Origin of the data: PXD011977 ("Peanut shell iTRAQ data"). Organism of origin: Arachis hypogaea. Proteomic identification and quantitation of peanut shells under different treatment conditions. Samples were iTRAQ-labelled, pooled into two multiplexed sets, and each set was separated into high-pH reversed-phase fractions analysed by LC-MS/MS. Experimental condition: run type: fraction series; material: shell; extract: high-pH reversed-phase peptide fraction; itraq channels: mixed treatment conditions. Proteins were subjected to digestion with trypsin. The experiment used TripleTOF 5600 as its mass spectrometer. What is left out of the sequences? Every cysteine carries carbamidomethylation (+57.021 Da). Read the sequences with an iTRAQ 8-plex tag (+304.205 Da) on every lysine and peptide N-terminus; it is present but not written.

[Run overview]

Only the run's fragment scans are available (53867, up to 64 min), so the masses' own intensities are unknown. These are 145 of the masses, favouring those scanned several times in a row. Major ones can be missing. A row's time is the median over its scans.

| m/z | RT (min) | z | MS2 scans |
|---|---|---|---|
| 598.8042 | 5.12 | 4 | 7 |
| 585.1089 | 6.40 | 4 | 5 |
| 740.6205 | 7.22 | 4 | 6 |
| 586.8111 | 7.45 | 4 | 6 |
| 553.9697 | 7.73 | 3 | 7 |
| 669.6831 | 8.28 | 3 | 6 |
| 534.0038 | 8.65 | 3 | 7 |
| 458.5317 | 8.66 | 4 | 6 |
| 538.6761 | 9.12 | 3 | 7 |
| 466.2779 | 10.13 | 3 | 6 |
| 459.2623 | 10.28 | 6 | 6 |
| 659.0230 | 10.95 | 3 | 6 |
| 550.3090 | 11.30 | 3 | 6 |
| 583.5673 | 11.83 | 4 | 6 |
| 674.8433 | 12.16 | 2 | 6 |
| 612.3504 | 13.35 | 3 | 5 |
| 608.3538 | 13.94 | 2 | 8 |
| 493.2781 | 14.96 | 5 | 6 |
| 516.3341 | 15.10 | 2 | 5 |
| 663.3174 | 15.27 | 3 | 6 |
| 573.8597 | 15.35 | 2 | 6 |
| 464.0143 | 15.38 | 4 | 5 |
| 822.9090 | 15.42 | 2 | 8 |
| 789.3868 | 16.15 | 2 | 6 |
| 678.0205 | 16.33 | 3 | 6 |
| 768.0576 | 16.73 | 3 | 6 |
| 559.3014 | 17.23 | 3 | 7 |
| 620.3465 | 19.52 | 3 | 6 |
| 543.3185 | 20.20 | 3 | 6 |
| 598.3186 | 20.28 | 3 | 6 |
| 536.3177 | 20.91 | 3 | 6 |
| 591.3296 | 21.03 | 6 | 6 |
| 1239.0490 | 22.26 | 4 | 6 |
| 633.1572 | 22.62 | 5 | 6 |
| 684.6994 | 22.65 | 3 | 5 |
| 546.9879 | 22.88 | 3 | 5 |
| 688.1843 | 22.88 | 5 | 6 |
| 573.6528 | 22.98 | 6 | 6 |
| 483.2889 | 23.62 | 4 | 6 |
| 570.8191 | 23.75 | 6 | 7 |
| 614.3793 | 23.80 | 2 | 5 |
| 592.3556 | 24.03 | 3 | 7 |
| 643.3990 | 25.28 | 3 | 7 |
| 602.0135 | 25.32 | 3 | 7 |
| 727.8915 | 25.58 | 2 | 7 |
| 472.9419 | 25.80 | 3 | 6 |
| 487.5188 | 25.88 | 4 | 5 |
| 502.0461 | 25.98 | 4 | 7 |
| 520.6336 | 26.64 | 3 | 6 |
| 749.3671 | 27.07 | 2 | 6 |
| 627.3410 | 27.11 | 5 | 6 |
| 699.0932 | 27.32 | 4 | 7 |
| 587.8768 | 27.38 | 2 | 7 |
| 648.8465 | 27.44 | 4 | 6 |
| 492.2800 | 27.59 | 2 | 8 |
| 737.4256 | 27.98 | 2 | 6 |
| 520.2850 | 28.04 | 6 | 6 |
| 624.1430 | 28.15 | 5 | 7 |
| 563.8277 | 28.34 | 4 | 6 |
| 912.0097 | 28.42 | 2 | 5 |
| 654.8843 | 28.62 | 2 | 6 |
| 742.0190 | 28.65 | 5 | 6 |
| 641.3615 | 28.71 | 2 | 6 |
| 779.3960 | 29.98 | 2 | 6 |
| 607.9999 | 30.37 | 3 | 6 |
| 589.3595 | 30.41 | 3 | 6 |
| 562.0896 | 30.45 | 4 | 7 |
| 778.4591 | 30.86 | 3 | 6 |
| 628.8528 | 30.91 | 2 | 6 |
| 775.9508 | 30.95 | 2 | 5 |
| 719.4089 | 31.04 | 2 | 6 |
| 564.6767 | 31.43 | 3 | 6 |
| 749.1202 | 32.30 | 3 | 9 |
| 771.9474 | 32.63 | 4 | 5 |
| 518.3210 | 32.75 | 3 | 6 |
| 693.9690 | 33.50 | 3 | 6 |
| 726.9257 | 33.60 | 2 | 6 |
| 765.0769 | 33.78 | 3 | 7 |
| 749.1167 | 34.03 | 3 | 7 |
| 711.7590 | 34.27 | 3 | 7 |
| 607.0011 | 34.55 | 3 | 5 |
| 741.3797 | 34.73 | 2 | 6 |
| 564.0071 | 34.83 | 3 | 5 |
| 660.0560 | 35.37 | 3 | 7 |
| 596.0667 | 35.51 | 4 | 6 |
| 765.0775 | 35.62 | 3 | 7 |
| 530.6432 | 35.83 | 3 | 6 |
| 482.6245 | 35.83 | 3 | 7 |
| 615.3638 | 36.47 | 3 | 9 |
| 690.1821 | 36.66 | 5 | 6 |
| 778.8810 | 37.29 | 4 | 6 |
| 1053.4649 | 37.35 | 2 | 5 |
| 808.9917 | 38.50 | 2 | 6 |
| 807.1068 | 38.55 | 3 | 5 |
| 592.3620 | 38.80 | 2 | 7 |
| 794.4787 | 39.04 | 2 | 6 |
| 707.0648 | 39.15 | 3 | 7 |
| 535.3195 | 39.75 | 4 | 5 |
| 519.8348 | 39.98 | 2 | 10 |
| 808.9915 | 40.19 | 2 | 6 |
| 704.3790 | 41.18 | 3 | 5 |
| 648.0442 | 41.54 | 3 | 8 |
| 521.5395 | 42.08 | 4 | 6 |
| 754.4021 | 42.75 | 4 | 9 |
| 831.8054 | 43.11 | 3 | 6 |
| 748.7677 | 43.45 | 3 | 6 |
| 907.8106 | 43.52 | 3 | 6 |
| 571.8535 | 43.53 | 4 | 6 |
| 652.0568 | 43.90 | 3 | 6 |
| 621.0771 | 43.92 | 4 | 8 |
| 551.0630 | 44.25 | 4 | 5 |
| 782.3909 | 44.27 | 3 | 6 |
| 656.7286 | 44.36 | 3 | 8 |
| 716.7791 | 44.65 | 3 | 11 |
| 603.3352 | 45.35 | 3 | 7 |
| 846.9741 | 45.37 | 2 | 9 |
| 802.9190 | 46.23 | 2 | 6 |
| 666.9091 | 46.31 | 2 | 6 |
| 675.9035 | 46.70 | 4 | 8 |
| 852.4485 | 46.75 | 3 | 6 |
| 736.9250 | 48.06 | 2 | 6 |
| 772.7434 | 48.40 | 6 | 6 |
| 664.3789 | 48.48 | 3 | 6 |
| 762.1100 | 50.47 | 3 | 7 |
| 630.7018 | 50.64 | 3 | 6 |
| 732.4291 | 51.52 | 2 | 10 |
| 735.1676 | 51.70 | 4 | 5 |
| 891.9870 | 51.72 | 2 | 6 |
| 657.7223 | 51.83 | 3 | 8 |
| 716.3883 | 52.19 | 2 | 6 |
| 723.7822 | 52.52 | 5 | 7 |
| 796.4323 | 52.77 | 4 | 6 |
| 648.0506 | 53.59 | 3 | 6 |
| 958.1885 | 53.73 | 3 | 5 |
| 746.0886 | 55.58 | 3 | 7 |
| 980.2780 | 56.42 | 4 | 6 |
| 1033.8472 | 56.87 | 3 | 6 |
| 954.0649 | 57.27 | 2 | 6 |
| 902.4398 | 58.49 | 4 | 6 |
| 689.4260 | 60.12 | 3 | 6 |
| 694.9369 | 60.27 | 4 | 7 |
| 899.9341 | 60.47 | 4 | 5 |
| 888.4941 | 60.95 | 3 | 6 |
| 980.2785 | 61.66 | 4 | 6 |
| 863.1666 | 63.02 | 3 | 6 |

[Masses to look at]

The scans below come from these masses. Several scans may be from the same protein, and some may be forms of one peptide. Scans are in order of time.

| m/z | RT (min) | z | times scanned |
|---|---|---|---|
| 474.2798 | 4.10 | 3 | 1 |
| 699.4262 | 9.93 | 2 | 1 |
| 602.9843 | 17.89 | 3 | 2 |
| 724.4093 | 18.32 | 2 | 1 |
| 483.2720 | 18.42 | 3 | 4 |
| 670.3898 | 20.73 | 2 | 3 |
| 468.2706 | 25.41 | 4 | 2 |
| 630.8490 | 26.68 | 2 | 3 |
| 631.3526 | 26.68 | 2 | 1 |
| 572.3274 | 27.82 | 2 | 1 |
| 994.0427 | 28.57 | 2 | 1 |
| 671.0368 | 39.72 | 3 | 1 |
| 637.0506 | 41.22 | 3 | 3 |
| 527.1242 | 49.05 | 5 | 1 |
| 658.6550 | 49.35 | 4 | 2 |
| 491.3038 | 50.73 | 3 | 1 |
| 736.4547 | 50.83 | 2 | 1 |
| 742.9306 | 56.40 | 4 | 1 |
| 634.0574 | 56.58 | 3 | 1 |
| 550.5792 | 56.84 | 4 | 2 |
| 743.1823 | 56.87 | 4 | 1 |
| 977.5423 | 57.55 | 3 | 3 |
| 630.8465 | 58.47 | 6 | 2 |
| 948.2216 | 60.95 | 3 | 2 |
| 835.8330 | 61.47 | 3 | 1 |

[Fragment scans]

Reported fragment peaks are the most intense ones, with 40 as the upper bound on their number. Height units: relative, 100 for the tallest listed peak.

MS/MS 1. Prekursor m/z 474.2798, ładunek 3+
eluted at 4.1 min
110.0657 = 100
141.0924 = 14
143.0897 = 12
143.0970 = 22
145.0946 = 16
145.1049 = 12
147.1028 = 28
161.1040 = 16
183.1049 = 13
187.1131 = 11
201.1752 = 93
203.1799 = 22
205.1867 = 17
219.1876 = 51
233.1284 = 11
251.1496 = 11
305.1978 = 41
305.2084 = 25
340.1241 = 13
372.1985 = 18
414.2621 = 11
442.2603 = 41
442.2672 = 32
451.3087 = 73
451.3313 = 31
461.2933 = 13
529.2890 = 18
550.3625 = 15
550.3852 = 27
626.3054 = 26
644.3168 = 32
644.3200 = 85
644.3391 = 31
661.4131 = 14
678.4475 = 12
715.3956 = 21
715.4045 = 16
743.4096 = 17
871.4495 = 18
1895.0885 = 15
Annotation: 372.1985: b4++, 442.2672: b1, 550.3852: y2, 644.3391: b3, 661.4131: y3-NH3, 678.4475: y3, 715.4045: a4, 743.4096: b4, 871.4495: b5
Proposed sequence: HSDVQVK
Assignment confidence: 0.98

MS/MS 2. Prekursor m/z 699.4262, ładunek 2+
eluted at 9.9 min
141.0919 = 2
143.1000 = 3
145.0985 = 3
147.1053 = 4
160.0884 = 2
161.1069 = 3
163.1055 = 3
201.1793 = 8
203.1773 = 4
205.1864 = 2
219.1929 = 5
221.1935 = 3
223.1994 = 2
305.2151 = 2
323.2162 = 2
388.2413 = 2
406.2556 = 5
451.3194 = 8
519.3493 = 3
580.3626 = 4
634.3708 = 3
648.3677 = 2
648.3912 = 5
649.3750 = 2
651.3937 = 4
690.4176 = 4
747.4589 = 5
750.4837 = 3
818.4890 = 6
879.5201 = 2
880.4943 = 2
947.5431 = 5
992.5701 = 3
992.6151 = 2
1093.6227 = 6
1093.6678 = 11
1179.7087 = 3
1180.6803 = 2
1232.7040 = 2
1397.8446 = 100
Annotation: 305.2151: whole tag, 406.2556: b1, 451.3194: y1, 519.3493: b2, 580.3626: y2, 634.3708: y3-NH3, 648.3912: b3, 651.3937: y3, 690.4176: parent-H2O++, 747.4589: b4, 818.4890: b5, 879.5201: y5, 947.5431: b6, 1397.8446: parent
Proposed sequence: TLEVAEK
Assignment confidence: 0.99

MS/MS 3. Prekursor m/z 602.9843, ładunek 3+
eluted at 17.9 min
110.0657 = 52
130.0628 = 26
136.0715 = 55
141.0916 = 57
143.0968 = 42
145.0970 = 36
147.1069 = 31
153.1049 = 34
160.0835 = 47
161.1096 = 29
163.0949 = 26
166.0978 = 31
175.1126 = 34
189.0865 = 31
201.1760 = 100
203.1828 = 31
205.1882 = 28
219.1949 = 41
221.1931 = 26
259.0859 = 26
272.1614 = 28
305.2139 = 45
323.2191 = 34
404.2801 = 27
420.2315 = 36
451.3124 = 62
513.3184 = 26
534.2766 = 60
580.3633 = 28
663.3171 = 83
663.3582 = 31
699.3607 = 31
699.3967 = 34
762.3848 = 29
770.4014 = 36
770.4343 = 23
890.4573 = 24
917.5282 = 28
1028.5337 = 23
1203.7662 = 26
Annotation: 420.2315: b1, 513.3184: y4, 534.2766: b2, 663.3171: b3, 699.3607: y6, 762.3848: b4, 770.4014: y7, 890.4573: b5, 1028.5337: y9-NH3
Proposed sequence: N[+0.9840]NEVQFAGEIQPR
Assignment confidence: 0.95

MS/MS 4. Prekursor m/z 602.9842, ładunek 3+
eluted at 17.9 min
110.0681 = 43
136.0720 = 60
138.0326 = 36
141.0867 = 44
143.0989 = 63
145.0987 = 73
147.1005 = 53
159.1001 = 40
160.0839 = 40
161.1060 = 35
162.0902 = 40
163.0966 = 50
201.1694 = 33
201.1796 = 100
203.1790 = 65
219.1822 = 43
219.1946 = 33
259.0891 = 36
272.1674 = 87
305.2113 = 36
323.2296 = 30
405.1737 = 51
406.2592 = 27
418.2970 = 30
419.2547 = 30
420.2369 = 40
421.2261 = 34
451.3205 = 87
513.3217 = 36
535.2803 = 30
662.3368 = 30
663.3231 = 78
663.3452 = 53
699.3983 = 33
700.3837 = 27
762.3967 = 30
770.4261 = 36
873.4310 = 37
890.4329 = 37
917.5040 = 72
The same precursor as scan 3 and at about the same time. A modification may sit on another residue here, which would move the fragments between the two sites. Recurring here: scan 3's b3, b4 and y4.
Annotation: 272.1674: y2, 305.2113: whole tag, 419.2547: b1, 513.3217: y4, 663.3231: b3, 762.3967: b4, 770.4261: y7, 873.4310: b5-NH3
Proposed sequence: NN[+0.9840]EVQFAGEIQPR
Assignment confidence: 0.50
Other contenders: N[+0.9840]NEVQFAGEIQPR (0.45)
The site of the modification is ambiguous.

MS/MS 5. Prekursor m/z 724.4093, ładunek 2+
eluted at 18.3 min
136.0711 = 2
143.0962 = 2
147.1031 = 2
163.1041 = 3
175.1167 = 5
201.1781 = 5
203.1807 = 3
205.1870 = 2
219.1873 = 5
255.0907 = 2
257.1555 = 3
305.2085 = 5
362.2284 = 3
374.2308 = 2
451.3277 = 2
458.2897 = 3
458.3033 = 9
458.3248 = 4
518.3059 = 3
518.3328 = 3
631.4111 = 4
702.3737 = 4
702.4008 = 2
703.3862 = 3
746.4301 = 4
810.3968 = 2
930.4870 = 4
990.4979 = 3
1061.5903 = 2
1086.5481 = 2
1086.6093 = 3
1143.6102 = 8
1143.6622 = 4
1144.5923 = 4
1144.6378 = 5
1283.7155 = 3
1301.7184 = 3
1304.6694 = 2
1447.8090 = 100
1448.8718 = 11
Annotation: 175.1167: y1, 257.1555: y2-NH3, 305.2085: whole tag, 362.2284: b1, 458.3033: y4, 518.3328: b3, 631.4111: b4, 702.3737: y6, 746.4301: b5, 930.4870: y8, 990.4979: b7
Proposed sequence: GGVIDEDALVR
Assignment confidence: 0.99

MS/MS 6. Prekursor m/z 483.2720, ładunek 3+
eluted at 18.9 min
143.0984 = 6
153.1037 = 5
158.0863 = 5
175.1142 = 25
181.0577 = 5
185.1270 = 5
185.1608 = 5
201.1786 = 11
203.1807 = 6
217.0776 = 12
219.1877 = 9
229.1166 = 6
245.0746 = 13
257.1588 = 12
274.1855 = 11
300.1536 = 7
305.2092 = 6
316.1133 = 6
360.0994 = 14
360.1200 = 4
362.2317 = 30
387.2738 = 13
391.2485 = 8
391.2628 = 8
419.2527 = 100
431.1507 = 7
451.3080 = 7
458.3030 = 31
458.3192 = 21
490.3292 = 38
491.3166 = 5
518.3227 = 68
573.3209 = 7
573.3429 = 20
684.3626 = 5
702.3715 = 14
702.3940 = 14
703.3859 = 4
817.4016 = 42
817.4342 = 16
Same neutral mass as scan 5, in a different charge state. The peaks in common include scan 5's b1, b3, y4 and y6.
Annotation: 185.1270: internal AL, 229.1166: internal ID, 245.0746: internal DE, 257.1588: y2-NH3, 274.1855: y2, 300.1536: internal DAL, 305.2092: whole tag, 316.1133: internal EDA, 360.0994: internal DED, 362.2317: b1, 387.2738: y3, 391.2628: a2, 419.2527: b2, 458.3030: y4, 490.3292: a3, 518.3227: b3, 684.3626: y6-H2O, 702.3715: y6, 817.4016: y7
Proposed sequence: GGVIDEDALVR
Assignment confidence: 0.99

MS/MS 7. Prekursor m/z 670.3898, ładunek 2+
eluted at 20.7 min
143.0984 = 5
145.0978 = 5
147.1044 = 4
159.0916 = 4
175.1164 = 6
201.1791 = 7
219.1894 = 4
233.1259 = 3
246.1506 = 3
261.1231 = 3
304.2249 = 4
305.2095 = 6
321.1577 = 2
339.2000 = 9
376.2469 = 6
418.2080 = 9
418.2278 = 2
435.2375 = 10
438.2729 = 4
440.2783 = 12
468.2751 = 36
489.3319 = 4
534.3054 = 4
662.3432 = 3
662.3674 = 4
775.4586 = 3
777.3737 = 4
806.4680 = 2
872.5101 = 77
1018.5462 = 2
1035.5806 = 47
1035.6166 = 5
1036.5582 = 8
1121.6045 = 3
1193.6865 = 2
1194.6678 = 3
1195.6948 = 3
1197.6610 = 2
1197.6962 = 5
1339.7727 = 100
Annotation: 175.1164: y1, 321.1577: y2-NH3, 418.2080: y3-NH3, 435.2375: y3, 438.2729: internal PLQV, 440.2783: a1, 468.2751: b1, 534.3054: y4, 662.3674: y5, 775.4586: y6, 806.4680: b4, 872.5101: y7, 1339.7727: parent
Proposed sequence: YPLQVPYR
Assignment confidence: 0.99

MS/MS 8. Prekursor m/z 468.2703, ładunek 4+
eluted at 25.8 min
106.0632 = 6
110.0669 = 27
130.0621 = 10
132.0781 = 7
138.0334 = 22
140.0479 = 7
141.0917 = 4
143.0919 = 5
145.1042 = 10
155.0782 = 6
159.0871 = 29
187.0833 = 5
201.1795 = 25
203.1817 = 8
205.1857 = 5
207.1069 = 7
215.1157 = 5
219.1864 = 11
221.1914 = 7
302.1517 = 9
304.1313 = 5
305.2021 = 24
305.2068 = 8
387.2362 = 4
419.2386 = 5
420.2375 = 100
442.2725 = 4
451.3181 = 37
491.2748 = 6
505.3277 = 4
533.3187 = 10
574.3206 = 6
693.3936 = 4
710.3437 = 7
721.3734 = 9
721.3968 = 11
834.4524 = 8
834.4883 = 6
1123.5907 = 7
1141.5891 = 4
Annotation: 420.2375: b1, 451.3181: y1, 574.3206: b3, 721.3734: b4, 834.4524: b5, 1141.5891: b8-H2O
Proposed sequence: DPGFIHTSFLK
Assignment confidence: 0.70

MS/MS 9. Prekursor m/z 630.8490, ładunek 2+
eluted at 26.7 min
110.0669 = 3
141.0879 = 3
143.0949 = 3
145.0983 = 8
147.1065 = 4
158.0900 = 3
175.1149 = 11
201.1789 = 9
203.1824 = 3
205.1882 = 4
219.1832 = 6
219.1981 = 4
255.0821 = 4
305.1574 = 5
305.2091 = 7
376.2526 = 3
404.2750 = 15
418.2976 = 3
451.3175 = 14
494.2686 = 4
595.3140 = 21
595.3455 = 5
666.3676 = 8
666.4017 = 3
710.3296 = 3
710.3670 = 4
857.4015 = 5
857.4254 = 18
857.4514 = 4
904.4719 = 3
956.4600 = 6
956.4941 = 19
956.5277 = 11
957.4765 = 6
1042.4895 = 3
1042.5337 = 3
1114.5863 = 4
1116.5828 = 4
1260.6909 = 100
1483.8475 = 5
Annotation: 158.0900: y1-NH3, 175.1149: y1, 305.1574: y2-NH3, 305.2091: whole tag, 404.2750: b1, 494.2686: y4, 595.3140: y5, 666.3676: b3, 710.3296: y6, 857.4254: y7
Proposed sequence: VFDTTAFR
Assignment confidence: 0.60

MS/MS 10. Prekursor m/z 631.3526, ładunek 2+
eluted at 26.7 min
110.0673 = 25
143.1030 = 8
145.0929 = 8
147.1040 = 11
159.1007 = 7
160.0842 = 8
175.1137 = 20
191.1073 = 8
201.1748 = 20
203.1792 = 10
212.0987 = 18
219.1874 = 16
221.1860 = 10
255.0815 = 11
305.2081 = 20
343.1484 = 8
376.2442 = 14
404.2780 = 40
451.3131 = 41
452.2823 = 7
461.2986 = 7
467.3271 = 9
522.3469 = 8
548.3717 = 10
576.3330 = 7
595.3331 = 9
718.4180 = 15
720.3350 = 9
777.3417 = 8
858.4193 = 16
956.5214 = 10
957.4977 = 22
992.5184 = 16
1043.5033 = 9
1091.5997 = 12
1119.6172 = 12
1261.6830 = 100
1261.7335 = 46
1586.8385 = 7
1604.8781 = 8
Annotation: -
Proposed sequence: no reliable match

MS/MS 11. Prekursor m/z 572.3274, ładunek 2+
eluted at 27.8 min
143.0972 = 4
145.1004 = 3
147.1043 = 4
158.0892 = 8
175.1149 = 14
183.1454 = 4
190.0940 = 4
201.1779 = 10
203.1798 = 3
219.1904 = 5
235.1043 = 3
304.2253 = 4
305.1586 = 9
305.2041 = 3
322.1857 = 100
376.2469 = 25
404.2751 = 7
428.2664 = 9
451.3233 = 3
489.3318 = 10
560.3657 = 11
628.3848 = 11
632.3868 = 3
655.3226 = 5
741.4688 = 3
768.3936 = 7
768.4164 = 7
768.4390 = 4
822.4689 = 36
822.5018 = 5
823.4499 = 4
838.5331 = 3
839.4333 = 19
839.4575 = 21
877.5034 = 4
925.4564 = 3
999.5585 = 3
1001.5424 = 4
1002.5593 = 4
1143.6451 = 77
Annotation: 158.0892: y1-NH3, 175.1149: y1, 305.1586: y2-NH3, 322.1857: y2, 376.2469: b1, 489.3318: b2, 560.3657: b3, 655.3226: y5, 768.3936: y6, 822.4689: b5, 1143.6451: parent
Proposed sequence: AIAFDFR
Assignment confidence: 0.95

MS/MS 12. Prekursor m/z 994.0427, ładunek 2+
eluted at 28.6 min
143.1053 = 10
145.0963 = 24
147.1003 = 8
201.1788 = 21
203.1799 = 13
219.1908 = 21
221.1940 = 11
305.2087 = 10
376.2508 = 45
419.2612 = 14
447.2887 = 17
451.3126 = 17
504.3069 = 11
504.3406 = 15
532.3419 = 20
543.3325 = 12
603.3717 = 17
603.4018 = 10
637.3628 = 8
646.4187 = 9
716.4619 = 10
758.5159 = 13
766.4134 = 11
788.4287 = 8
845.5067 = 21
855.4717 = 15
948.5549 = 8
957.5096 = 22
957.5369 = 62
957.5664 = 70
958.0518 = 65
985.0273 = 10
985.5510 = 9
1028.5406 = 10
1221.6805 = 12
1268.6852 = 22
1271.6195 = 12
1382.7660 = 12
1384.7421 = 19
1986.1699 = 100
Annotation: 376.2508: b1, 447.2887: b2, 451.3126: y1, 504.3069: b3, 603.3717: b4, 716.4619: b5, 766.4134: y4, 845.5067: b6, 985.0273: parent-H2O++, 1028.5406: y6, 1271.6195: y8
Proposed sequence: AAGVLENFDEGEK
Assignment confidence: 0.99

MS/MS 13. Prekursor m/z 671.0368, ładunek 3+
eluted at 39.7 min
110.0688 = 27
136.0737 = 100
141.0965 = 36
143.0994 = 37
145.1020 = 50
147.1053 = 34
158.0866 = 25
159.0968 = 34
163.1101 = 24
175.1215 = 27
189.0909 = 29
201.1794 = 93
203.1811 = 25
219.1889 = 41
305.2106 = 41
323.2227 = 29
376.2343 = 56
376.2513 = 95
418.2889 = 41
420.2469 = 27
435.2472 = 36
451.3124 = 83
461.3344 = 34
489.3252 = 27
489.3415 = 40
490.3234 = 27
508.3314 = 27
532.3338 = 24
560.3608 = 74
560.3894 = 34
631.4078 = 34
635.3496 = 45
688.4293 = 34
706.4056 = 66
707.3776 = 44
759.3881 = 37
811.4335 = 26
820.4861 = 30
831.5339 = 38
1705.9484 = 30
Annotation: 175.1215: y1, 305.2106: whole tag, 376.2513: b1, 461.3344: a2, 489.3415: b2, 560.3608: b3, 635.3496: y5, 688.4293: b4
Proposed sequence: AIAQSNSSEIAEALFR
Assignment confidence: 0.90

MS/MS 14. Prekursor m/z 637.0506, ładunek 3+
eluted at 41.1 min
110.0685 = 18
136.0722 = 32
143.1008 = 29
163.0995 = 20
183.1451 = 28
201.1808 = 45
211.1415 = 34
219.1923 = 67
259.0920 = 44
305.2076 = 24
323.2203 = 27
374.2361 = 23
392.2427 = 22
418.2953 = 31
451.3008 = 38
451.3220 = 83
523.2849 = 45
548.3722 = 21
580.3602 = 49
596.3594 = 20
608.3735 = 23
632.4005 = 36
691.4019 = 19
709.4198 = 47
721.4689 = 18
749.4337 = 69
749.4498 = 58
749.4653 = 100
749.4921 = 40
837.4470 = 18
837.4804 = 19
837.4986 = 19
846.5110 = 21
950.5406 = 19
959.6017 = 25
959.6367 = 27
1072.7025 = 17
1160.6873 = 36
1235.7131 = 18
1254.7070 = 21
Annotation: 392.2427: b1, 451.3220: y1, 523.2849: b2, 580.3602: y2, 608.3735: a3, 691.4019: y3-H2O, 749.4498: b4, 837.4470: y4, 846.5110: b5, 950.5406: y5, 959.6017: b6, 1160.6873: y7
Proposed sequence: SMLIPLLQEEK
Assignment confidence: 0.99

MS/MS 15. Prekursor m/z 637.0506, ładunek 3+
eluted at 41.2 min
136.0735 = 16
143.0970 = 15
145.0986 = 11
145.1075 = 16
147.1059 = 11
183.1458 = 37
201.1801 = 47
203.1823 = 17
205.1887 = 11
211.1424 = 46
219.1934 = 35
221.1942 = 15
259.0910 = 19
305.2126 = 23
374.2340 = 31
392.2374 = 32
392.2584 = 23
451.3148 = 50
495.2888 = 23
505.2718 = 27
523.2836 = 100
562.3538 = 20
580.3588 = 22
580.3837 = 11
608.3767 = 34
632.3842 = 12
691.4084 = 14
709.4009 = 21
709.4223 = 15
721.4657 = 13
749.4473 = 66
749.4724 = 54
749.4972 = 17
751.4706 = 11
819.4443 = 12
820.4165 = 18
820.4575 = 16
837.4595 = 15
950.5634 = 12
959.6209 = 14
Same precursor as scan 14 and at about the same time. The peaks in common include scan 14's b1, b2, b4, y1, y2 and y4.
Annotation: 211.1424: internal IP, 259.0910: internal EE, 305.2126: whole tag, 392.2374: b1, 451.3148: y1, 495.2888: a2, 505.2718: b2-H2O, 523.2836: b2, 562.3538: y2-H2O, 580.3588: y2, 608.3767: a3, 709.4009: y3, 749.4473: b4, 819.4443: y4-H2O, 837.4595: y4
Proposed sequence: SMLIPLLQEEK
Assignment confidence: 0.99

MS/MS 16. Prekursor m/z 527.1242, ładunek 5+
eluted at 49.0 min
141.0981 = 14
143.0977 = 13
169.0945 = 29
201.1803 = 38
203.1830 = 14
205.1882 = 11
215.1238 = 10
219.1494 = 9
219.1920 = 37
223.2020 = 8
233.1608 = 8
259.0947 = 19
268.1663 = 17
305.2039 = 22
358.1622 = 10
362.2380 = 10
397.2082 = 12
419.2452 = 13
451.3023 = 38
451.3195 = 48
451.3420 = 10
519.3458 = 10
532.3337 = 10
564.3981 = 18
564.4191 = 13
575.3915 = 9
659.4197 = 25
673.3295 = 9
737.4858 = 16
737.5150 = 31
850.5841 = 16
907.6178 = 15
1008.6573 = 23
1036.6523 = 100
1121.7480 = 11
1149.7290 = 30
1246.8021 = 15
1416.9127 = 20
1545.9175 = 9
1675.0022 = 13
Annotation: 268.1663: internal PAV, 358.1622: internal VEE, 397.2082: internal GEIP, 451.3195: y1, 564.3981: y2, 659.4197: b7++, 737.5150: b1, 850.5841: b2, 907.6178: b3, 1036.6523: b4, 1121.7480: a5, 1149.7290: b5, 1246.8021: b6, 1416.9127: b8, 1545.9175: b9, 1675.0022: b10
Proposed sequence: KIGEIPAVEEFVFLK
Assignment confidence: 0.99

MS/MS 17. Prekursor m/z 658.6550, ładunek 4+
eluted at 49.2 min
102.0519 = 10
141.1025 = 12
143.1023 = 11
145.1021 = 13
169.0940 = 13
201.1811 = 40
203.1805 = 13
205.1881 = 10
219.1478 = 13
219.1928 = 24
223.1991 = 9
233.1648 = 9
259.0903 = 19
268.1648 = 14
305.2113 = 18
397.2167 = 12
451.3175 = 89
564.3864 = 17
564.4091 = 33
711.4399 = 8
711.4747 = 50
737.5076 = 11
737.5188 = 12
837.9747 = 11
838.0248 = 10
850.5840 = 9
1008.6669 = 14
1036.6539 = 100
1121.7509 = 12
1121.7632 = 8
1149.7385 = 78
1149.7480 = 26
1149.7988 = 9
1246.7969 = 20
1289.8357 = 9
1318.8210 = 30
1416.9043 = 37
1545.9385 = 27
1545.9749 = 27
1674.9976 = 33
The same neutral mass as scan 16, at another charge and at about the same time. Recurring here: scan 16's b4, b5, b6, b8, b9, b10, y1 and y2.
Annotation: 259.0903: internal EE, 268.1648: internal PAV, 305.2113: whole tag, 451.3175: y1, 564.4091: y2, 711.4747: y3, 737.5076: b1, 850.5840: b2, 1008.6669: a4, 1036.6539: b4, 1121.7509: a5, 1149.7480: b5, 1246.7969: b6, 1416.9043: b8, 1545.9385: b9, 1674.9976: b10
Proposed sequence: KIGEIPAVEEFVFLK
Assignment confidence: 0.99

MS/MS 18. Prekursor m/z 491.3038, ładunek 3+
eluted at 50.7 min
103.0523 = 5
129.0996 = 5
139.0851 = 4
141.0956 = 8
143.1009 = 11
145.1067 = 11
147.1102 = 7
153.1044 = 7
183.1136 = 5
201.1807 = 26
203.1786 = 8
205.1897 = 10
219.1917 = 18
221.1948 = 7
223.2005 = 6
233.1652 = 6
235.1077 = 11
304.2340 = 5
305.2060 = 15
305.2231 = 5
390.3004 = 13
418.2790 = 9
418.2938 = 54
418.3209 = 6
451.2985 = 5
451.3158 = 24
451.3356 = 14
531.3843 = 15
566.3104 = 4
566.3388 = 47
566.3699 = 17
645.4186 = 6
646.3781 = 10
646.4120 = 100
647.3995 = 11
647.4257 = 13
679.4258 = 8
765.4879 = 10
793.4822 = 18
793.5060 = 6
Annotation: 390.3004: a1, 418.2938: b1, 451.3158: y1, 531.3843: b2, 566.3388: y2, 646.4120: b3, 679.4258: y3, 793.4822: b4
Proposed sequence: LLDFLDK
Assignment confidence: 0.50
Other contenders: IIDFLDK (0.50)
The sequence fits with Ile and with Leu.

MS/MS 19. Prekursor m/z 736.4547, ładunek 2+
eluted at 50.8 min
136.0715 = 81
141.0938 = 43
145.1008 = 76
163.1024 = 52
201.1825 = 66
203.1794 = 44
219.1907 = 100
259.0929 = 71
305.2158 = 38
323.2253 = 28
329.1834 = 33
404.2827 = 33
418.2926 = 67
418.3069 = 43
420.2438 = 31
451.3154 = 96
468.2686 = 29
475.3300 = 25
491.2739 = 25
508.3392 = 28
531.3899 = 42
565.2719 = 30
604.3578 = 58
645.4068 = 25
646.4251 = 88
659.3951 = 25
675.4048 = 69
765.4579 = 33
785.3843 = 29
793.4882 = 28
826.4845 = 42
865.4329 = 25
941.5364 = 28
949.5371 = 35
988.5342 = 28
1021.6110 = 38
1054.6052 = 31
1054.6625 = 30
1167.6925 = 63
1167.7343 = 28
Annotation: 418.2926: b1, 451.3154: y1, 531.3899: b2, 793.4882: b4, 826.4845: y4, 941.5364: y5, 1054.6052: y6
Proposed sequence: LLDFLDK
Assignment confidence: 0.50
Other contenders: IIDFLDK (0.50)
The sequence fits with Ile and with Leu.

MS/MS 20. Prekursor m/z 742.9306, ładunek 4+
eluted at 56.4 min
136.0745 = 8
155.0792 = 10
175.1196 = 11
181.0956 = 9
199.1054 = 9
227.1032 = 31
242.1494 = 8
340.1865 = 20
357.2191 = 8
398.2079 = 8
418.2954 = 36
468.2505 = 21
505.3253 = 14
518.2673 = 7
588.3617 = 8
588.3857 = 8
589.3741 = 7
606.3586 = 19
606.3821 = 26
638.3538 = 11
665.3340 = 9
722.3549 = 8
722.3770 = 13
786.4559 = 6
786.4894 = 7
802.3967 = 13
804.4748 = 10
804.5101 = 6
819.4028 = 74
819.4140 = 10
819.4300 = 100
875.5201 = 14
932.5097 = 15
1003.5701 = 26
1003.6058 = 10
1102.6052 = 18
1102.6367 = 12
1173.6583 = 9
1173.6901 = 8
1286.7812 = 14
Annotation: 175.1196: y1, 340.1865: internal LPE, 398.2079: internal PTAQ, 418.2954: b1, 468.2505: internal PELQ, 505.3253: b2, 518.2673: y5, 588.3617: b3-H2O, 606.3821: b3, 638.3538: internal PELQLG, 665.3340: y6, 722.3549: y7, 786.4559: b5-H2O, 802.3967: y8-NH3, 804.4748: b5, 819.4140: y8, 875.5201: b6, 932.5097: y9, 1003.5701: b7, 1102.6052: y11, 1173.6583: y23-NH3++, 1173.6901: b9, 1286.7812: b10
Proposed sequence: LSTPTAQLGLPELQLGIIPGFGGTQR
Assignment confidence: 0.50
Other contenders: LSTPTAQLGLPELQLGLIPGFGGTQR (0.50)
The sequence fits with Ile and with Leu.

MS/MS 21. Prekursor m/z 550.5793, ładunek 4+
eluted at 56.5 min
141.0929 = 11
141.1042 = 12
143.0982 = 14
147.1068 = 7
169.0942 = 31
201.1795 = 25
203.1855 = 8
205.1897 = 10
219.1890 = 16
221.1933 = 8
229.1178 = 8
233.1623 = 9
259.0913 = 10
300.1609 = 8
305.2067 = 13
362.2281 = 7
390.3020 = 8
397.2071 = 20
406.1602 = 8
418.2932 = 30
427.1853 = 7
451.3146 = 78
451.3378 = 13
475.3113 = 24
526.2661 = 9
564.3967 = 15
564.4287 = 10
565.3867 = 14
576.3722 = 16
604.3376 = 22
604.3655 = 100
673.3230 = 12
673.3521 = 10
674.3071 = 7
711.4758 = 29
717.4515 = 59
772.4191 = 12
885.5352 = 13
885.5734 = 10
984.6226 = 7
Relative to scan 16, the neutral mass is about 432.30 Da lighter. Shared peaks include scan 16's y1 and y2. Shifted by that mass: that scan's b2 to 418.2932 (b1 here), b3 to 475.3113 (b2 here), b4 to 604.3655 (b3 here), b8 to 984.6226 (b7 here).
Annotation: 229.1178: internal VE, 259.0913: internal EE, 390.3020: a1, 397.2071: internal GEIP, 406.1602: internal EEF, 418.2932: b1, 451.3146: y1, 475.3113: b2, 564.3967: y2, 576.3722: a3, 604.3655: b3, 673.3230: internal PAVEEF, 711.4758: y3, 717.4515: b4, 885.5352: b6, 984.6226: b7
Proposed sequence: IGEIPAVEEFVFLK
Assignment confidence: 0.99

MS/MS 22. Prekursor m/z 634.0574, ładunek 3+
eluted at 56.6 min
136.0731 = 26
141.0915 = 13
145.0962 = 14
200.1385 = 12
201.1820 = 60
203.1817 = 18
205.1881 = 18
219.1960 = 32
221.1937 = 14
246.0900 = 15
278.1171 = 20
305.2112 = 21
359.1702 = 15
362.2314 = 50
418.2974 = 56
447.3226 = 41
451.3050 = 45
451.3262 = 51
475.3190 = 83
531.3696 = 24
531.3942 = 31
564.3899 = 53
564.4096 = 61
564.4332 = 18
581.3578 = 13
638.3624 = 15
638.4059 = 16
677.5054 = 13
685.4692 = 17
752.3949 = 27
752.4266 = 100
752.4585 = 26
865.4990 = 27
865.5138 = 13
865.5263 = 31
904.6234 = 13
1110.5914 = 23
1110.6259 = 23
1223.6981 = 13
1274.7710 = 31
Annotation: 136.0731: Imm-Y, 362.2314: b1, 447.3226: a2, 451.3262: y1, 475.3190: b2, 564.4096: y2, 752.4266: b4, 865.5138: b5, 904.6234: y5, 1110.5914: b7, 1223.6981: b8
Proposed sequence: GIYNLMNLIIK
Assignment confidence: 0.99

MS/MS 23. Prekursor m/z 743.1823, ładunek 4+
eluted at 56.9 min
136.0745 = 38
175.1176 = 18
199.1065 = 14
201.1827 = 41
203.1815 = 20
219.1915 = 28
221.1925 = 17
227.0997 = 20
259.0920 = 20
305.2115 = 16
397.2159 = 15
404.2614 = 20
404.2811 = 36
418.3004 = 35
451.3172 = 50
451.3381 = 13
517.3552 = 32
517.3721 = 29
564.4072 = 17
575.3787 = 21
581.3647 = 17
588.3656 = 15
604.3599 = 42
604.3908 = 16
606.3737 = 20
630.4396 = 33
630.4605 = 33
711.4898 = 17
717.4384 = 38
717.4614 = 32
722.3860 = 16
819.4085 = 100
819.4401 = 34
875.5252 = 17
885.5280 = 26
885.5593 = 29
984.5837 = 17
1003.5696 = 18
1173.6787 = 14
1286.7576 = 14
Annotation: 175.1176: y1, 305.2115: whole tag, 418.3004: b1, 588.3656: b3-H2O, 606.3737: b3, 819.4085: y8, 875.5252: b6, 1003.5696: b7, 1173.6787: b9, 1286.7576: b10
Proposed sequence: LSTPTAQLGLPELQLGIIPGFGGTQR picked at isotope +1
Assignment confidence: 0.45
Other contenders: LSTPTAQLGLPELQLGLIPGFGGTQR picked at isotope +1 (0.45)
The sequence fits with Ile and with Leu.

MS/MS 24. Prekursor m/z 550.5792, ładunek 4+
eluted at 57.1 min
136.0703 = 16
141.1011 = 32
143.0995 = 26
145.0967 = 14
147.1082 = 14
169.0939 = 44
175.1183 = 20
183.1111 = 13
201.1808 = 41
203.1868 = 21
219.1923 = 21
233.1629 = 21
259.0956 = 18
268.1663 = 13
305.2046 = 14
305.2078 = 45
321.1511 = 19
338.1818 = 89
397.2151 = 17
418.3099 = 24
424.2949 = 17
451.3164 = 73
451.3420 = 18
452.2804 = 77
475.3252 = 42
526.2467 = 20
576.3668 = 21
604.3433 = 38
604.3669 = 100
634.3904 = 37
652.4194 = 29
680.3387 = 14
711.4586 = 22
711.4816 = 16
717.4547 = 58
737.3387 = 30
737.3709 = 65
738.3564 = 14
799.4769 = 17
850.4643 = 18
Same precursor as scan 21. Recurring here: that scan's b3, b4 and y3.
Annotation: 397.2151: internal GEIP, 475.3252: b2, 576.3668: a3, 604.3669: b3, 711.4816: y3, 717.4547: b4
Proposed sequence: IGEIPAVEEFVFLK
Assignment confidence: 0.90

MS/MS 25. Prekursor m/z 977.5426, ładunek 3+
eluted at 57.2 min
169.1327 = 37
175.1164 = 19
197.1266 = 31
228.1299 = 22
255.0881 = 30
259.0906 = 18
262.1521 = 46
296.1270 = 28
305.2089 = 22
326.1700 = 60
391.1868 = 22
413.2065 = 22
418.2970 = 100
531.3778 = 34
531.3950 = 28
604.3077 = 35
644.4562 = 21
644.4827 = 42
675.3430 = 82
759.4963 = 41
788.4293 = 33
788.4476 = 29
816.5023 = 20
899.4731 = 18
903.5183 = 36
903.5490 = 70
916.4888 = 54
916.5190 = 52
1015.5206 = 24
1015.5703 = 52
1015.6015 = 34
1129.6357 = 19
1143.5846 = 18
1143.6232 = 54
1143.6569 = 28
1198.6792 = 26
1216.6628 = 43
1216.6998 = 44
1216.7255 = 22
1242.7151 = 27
Annotation: 169.1327: internal PV-CO, 175.1164: y1, 197.1266: internal PV, 262.1521: y2, 326.1700: internal PVE, 391.1868: y3, 413.2065: internal ESPV, 418.2970: b1, 531.3778: b2, 604.3077: y5, 644.4562: b3, 675.3430: y6, 759.4963: b4, 788.4293: y7, 816.5023: b5, 899.4731: y8-NH3, 903.5490: b6, 916.4888: y8, 1015.5703: y9, 1129.6357: b8, 1143.6232: y10, 1198.6792: b9-H2O, 1216.6628: b9
Proposed sequence: IILDGSPESPVEFVQVQIANVESR
Assignment confidence: 0.99

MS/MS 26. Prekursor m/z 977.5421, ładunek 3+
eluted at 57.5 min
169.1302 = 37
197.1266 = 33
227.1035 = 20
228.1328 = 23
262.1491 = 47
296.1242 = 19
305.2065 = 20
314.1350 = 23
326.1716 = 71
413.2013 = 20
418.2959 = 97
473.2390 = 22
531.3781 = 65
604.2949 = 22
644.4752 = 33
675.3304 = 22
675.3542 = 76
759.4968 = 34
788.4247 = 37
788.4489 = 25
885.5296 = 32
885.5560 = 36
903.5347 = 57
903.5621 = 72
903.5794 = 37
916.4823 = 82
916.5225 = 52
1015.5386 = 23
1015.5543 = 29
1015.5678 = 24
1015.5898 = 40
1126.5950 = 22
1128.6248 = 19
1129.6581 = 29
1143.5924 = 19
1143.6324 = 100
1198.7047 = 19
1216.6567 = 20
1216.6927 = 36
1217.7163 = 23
Same precursor as scan 25 and at about the same time. Recurring here: scan 25's b8, b9, y2, y5, y6, y7, y8 and y9.
Annotation: 197.1266: internal PV, 227.1035: internal PE, 228.1328: internal VQ, 262.1491: y2, 296.1242: internal SPE-H2O, 314.1350: internal SPE, 326.1716: internal PVE, 413.2013: internal ESPV, 418.2959: b1, 473.2390: y4-NH3, 531.3781: b2, 604.2949: y5, 644.4752: b3, 675.3304: y6, 759.4968: b4, 788.4247: y7, 885.5296: b6-H2O, 903.5347: b6, 916.4823: y8, 1015.5543: y9, 1126.5950: y10-NH3, 1129.6581: b8, 1143.5924: y10, 1216.6567: b9
Proposed sequence: IILDGSPESPVEFVQVQIANVESR
Assignment confidence: 0.99

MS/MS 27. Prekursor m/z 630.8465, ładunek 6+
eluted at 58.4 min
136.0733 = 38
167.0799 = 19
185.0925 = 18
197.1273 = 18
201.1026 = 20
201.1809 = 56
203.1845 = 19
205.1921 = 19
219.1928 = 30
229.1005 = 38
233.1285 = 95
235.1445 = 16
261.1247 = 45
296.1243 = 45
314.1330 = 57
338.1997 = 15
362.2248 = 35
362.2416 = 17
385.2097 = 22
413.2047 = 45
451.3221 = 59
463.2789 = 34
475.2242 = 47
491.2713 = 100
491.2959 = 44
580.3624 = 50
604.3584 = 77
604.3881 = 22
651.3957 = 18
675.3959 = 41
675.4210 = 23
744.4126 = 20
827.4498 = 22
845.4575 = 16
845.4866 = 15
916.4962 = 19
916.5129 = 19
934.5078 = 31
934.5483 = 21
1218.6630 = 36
Annotation: 136.0733: Imm-Y, 296.1243: internal PSE-H2O, 314.1330: internal PSE, 413.2047: internal VPSE, 451.3221: y1, 463.2789: a2, 491.2713: b2, 580.3624: y2, 604.3584: b3, 651.3957: y3, 675.3959: b4, 744.4126: b5-H2O, 845.4575: b6-H2O, 916.4962: b7-H2O, 934.5078: b7, 1218.6630: b10
Proposed sequence: GELASTAVNAPMVPSEVLTELQPYVDLAEK
Assignment confidence: 0.90

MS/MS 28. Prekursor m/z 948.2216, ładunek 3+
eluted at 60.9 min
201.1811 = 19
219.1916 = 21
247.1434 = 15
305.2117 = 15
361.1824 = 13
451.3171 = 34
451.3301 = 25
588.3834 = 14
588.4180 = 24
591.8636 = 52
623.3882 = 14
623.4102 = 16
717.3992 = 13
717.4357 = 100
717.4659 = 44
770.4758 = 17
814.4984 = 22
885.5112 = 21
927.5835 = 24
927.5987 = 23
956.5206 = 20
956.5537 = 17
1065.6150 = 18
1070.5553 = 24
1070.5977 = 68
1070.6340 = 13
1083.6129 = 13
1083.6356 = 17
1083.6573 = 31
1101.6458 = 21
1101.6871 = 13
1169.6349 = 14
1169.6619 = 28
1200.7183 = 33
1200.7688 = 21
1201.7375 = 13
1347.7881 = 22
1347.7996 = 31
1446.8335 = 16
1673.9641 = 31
Annotation: 247.1434: internal VF, 305.2117: whole tag, 451.3171: y1, 623.4102: y3, 717.4357: b4, 770.4758: y4, 814.4984: b5, 885.5112: y5, 927.5835: b6, 956.5206: y6, 1070.5977: y7, 1083.6356: b8-H2O, 1101.6458: b8, 1169.6349: y8, 1200.7183: b9, 1347.7881: b10, 1446.8335: b11, 1673.9641: b13
Proposed sequence: GLIEPISSVFVNLVNADFTAK
Assignment confidence: 0.99

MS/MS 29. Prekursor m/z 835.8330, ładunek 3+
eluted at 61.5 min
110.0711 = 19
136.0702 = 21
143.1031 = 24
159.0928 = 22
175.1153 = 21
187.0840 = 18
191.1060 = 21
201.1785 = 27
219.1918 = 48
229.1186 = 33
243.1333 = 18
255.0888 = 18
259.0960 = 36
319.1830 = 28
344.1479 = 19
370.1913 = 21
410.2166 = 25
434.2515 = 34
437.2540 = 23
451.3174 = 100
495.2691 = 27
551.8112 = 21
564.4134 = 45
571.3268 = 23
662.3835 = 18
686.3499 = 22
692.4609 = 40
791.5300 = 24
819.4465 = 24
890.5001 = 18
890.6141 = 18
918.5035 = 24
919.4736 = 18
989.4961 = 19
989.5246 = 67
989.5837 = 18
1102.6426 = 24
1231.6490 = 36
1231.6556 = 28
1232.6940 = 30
Annotation: 434.2515: b1, 451.3174: y1, 564.4134: y2, 692.4609: y4, 791.5300: y5, 890.6141: y6, 989.5246: b7, 1231.6490: b9
Proposed sequence: EAQEGVAIEIAEAVVGALK
Assignment confidence: 0.90

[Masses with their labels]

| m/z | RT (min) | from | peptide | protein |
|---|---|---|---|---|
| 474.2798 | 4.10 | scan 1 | HSDVQVK | AB hydrolase-1 domain-containing protein (A0A445A5E1) |
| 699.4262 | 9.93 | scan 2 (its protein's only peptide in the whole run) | TLEVAEK | fructose-bisphosphate aldolase (A0A445AID0) (rests on one peptide) |
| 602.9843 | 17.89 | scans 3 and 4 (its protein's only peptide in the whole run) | N[+0.9840]NEVQFAGEIQPR | Zinc finger ZPR1-type domain-containing protein (A0A445DHB3) (rests on one peptide) |
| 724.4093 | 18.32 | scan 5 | GGVIDEDALVR | D-3-phosphoglycerate dehydrogenase (A0A444XV99) |
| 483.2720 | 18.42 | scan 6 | GGVIDEDALVR | D-3-phosphoglycerate dehydrogenase (A0A444XV99) |
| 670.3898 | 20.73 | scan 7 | YPLQVPYR | AB hydrolase-1 domain-containing protein (A0A445A5E1) |
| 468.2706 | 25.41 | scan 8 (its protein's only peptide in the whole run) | DPGFIHTSFLK (uncertain) | Purple acid phosphatase (A0A445C231), if the peptide is right (rests on one peptide) |
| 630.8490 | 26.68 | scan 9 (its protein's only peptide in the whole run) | VFDTTAFR (uncertain) | Macrophage migration inhibitory factor (A0A444ZK82), if the peptide is right (rests on one peptide) |
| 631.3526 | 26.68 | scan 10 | unassigned | - |
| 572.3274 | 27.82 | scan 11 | AIAFDFR | AB hydrolase-1 domain-containing protein (A0A445A5E1) |
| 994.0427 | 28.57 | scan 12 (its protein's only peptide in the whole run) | AAGVLENFDEGEK | NADH-ubiquinone reductase complex 1 MLRQ subunit (A0A445D0J2) (rests on one peptide) |
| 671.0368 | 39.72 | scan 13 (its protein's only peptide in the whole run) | AIAQSNSSEIAEALFR | Zinc finger ZPR1-type domain-containing protein (A0A445DHB3) (rests on one peptide) |
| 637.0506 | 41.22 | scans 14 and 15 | SMLIPLLQEEK | Uncharacterized protein (A0A445AWT5) |
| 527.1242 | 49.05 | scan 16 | KIGEIPAVEEFVFLK | D-3-phosphoglycerate dehydrogenase (A0A444XV99) |
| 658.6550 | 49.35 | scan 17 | KIGEIPAVEEFVFLK | D-3-phosphoglycerate dehydrogenase (A0A444XV99) |
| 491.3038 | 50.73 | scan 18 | LLDFLDK (I or L uncertain) | AB hydrolase-1 domain-containing protein (A0A445A5E1) |
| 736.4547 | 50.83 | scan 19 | LLDFLDK (I or L uncertain) | AB hydrolase-1 domain-containing protein (A0A445A5E1) |
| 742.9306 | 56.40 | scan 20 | LSTPTAQLGLPELQLGIIPGFGGTQR (I or L uncertain) | Uncharacterized protein (A0A445AWT5) |
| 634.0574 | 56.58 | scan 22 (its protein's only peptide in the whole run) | GIYNLMNLIIK | Enoyl reductase (ER) domain-containing protein (A0A445D9V6) (rests on one peptide) |
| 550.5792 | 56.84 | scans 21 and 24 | IGEIPAVEEFVFLK | D-3-phosphoglycerate dehydrogenase (A0A444XV99) |
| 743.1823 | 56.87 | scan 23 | LSTPTAQLGLPELQLGIIPGFGGTQR picked at isotope +1 (I or L uncertain) | Uncharacterized protein (A0A445AWT5) |
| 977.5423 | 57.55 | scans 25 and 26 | IILDGSPESPVEFVQVQIANVESR | D-3-phosphoglycerate dehydrogenase (A0A444XV99) |
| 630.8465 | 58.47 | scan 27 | GELASTAVNAPMVPSEVLTELQPYVDLAEK | D-3-phosphoglycerate dehydrogenase (A0A444XV99) |
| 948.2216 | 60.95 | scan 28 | GLIEPISSVFVNLVNADFTAK | D-3-phosphoglycerate dehydrogenase (A0A444XV99) |
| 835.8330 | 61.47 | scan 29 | EAQEGVAIEIAEAVVGALK | D-3-phosphoglycerate dehydrogenase (A0A444XV99) |

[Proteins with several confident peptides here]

- Scans 1, 7, 11, 18 and 19: 4 peptides of AB hydrolase-1 domain-containing protein (Ahy_B03g066876, A0A445A5E1). These scans cover residues 6-12, 55-61, 224-231 and 304-310 of its 921 residues.
- Scans 3, 4 and 13: 2 peptides of Zinc finger ZPR1-type domain-containing protein (Ahy_A04g020243, A0A445DHB3). These scans cover residues 78-90 and 269-284 of its 505 residues.
- Scans 5, 6, 16, 17, 21, 24, 25, 26, 27, 28 and 29: 7 peptides of D-3-phosphoglycerate dehydrogenase (Ahy_B09g099960, A0A444XV99). These scans cover residues 288-298, 342-390, 433-453, 464-487 and 584-598 of its 599 residues.
- Scans 14, 15, 20 and 23: 2 peptides of Uncharacterized protein (Ahy_B01g055664, A0A445AWT5). These scans cover residues 124-149 and 561-571 of its 721 residues.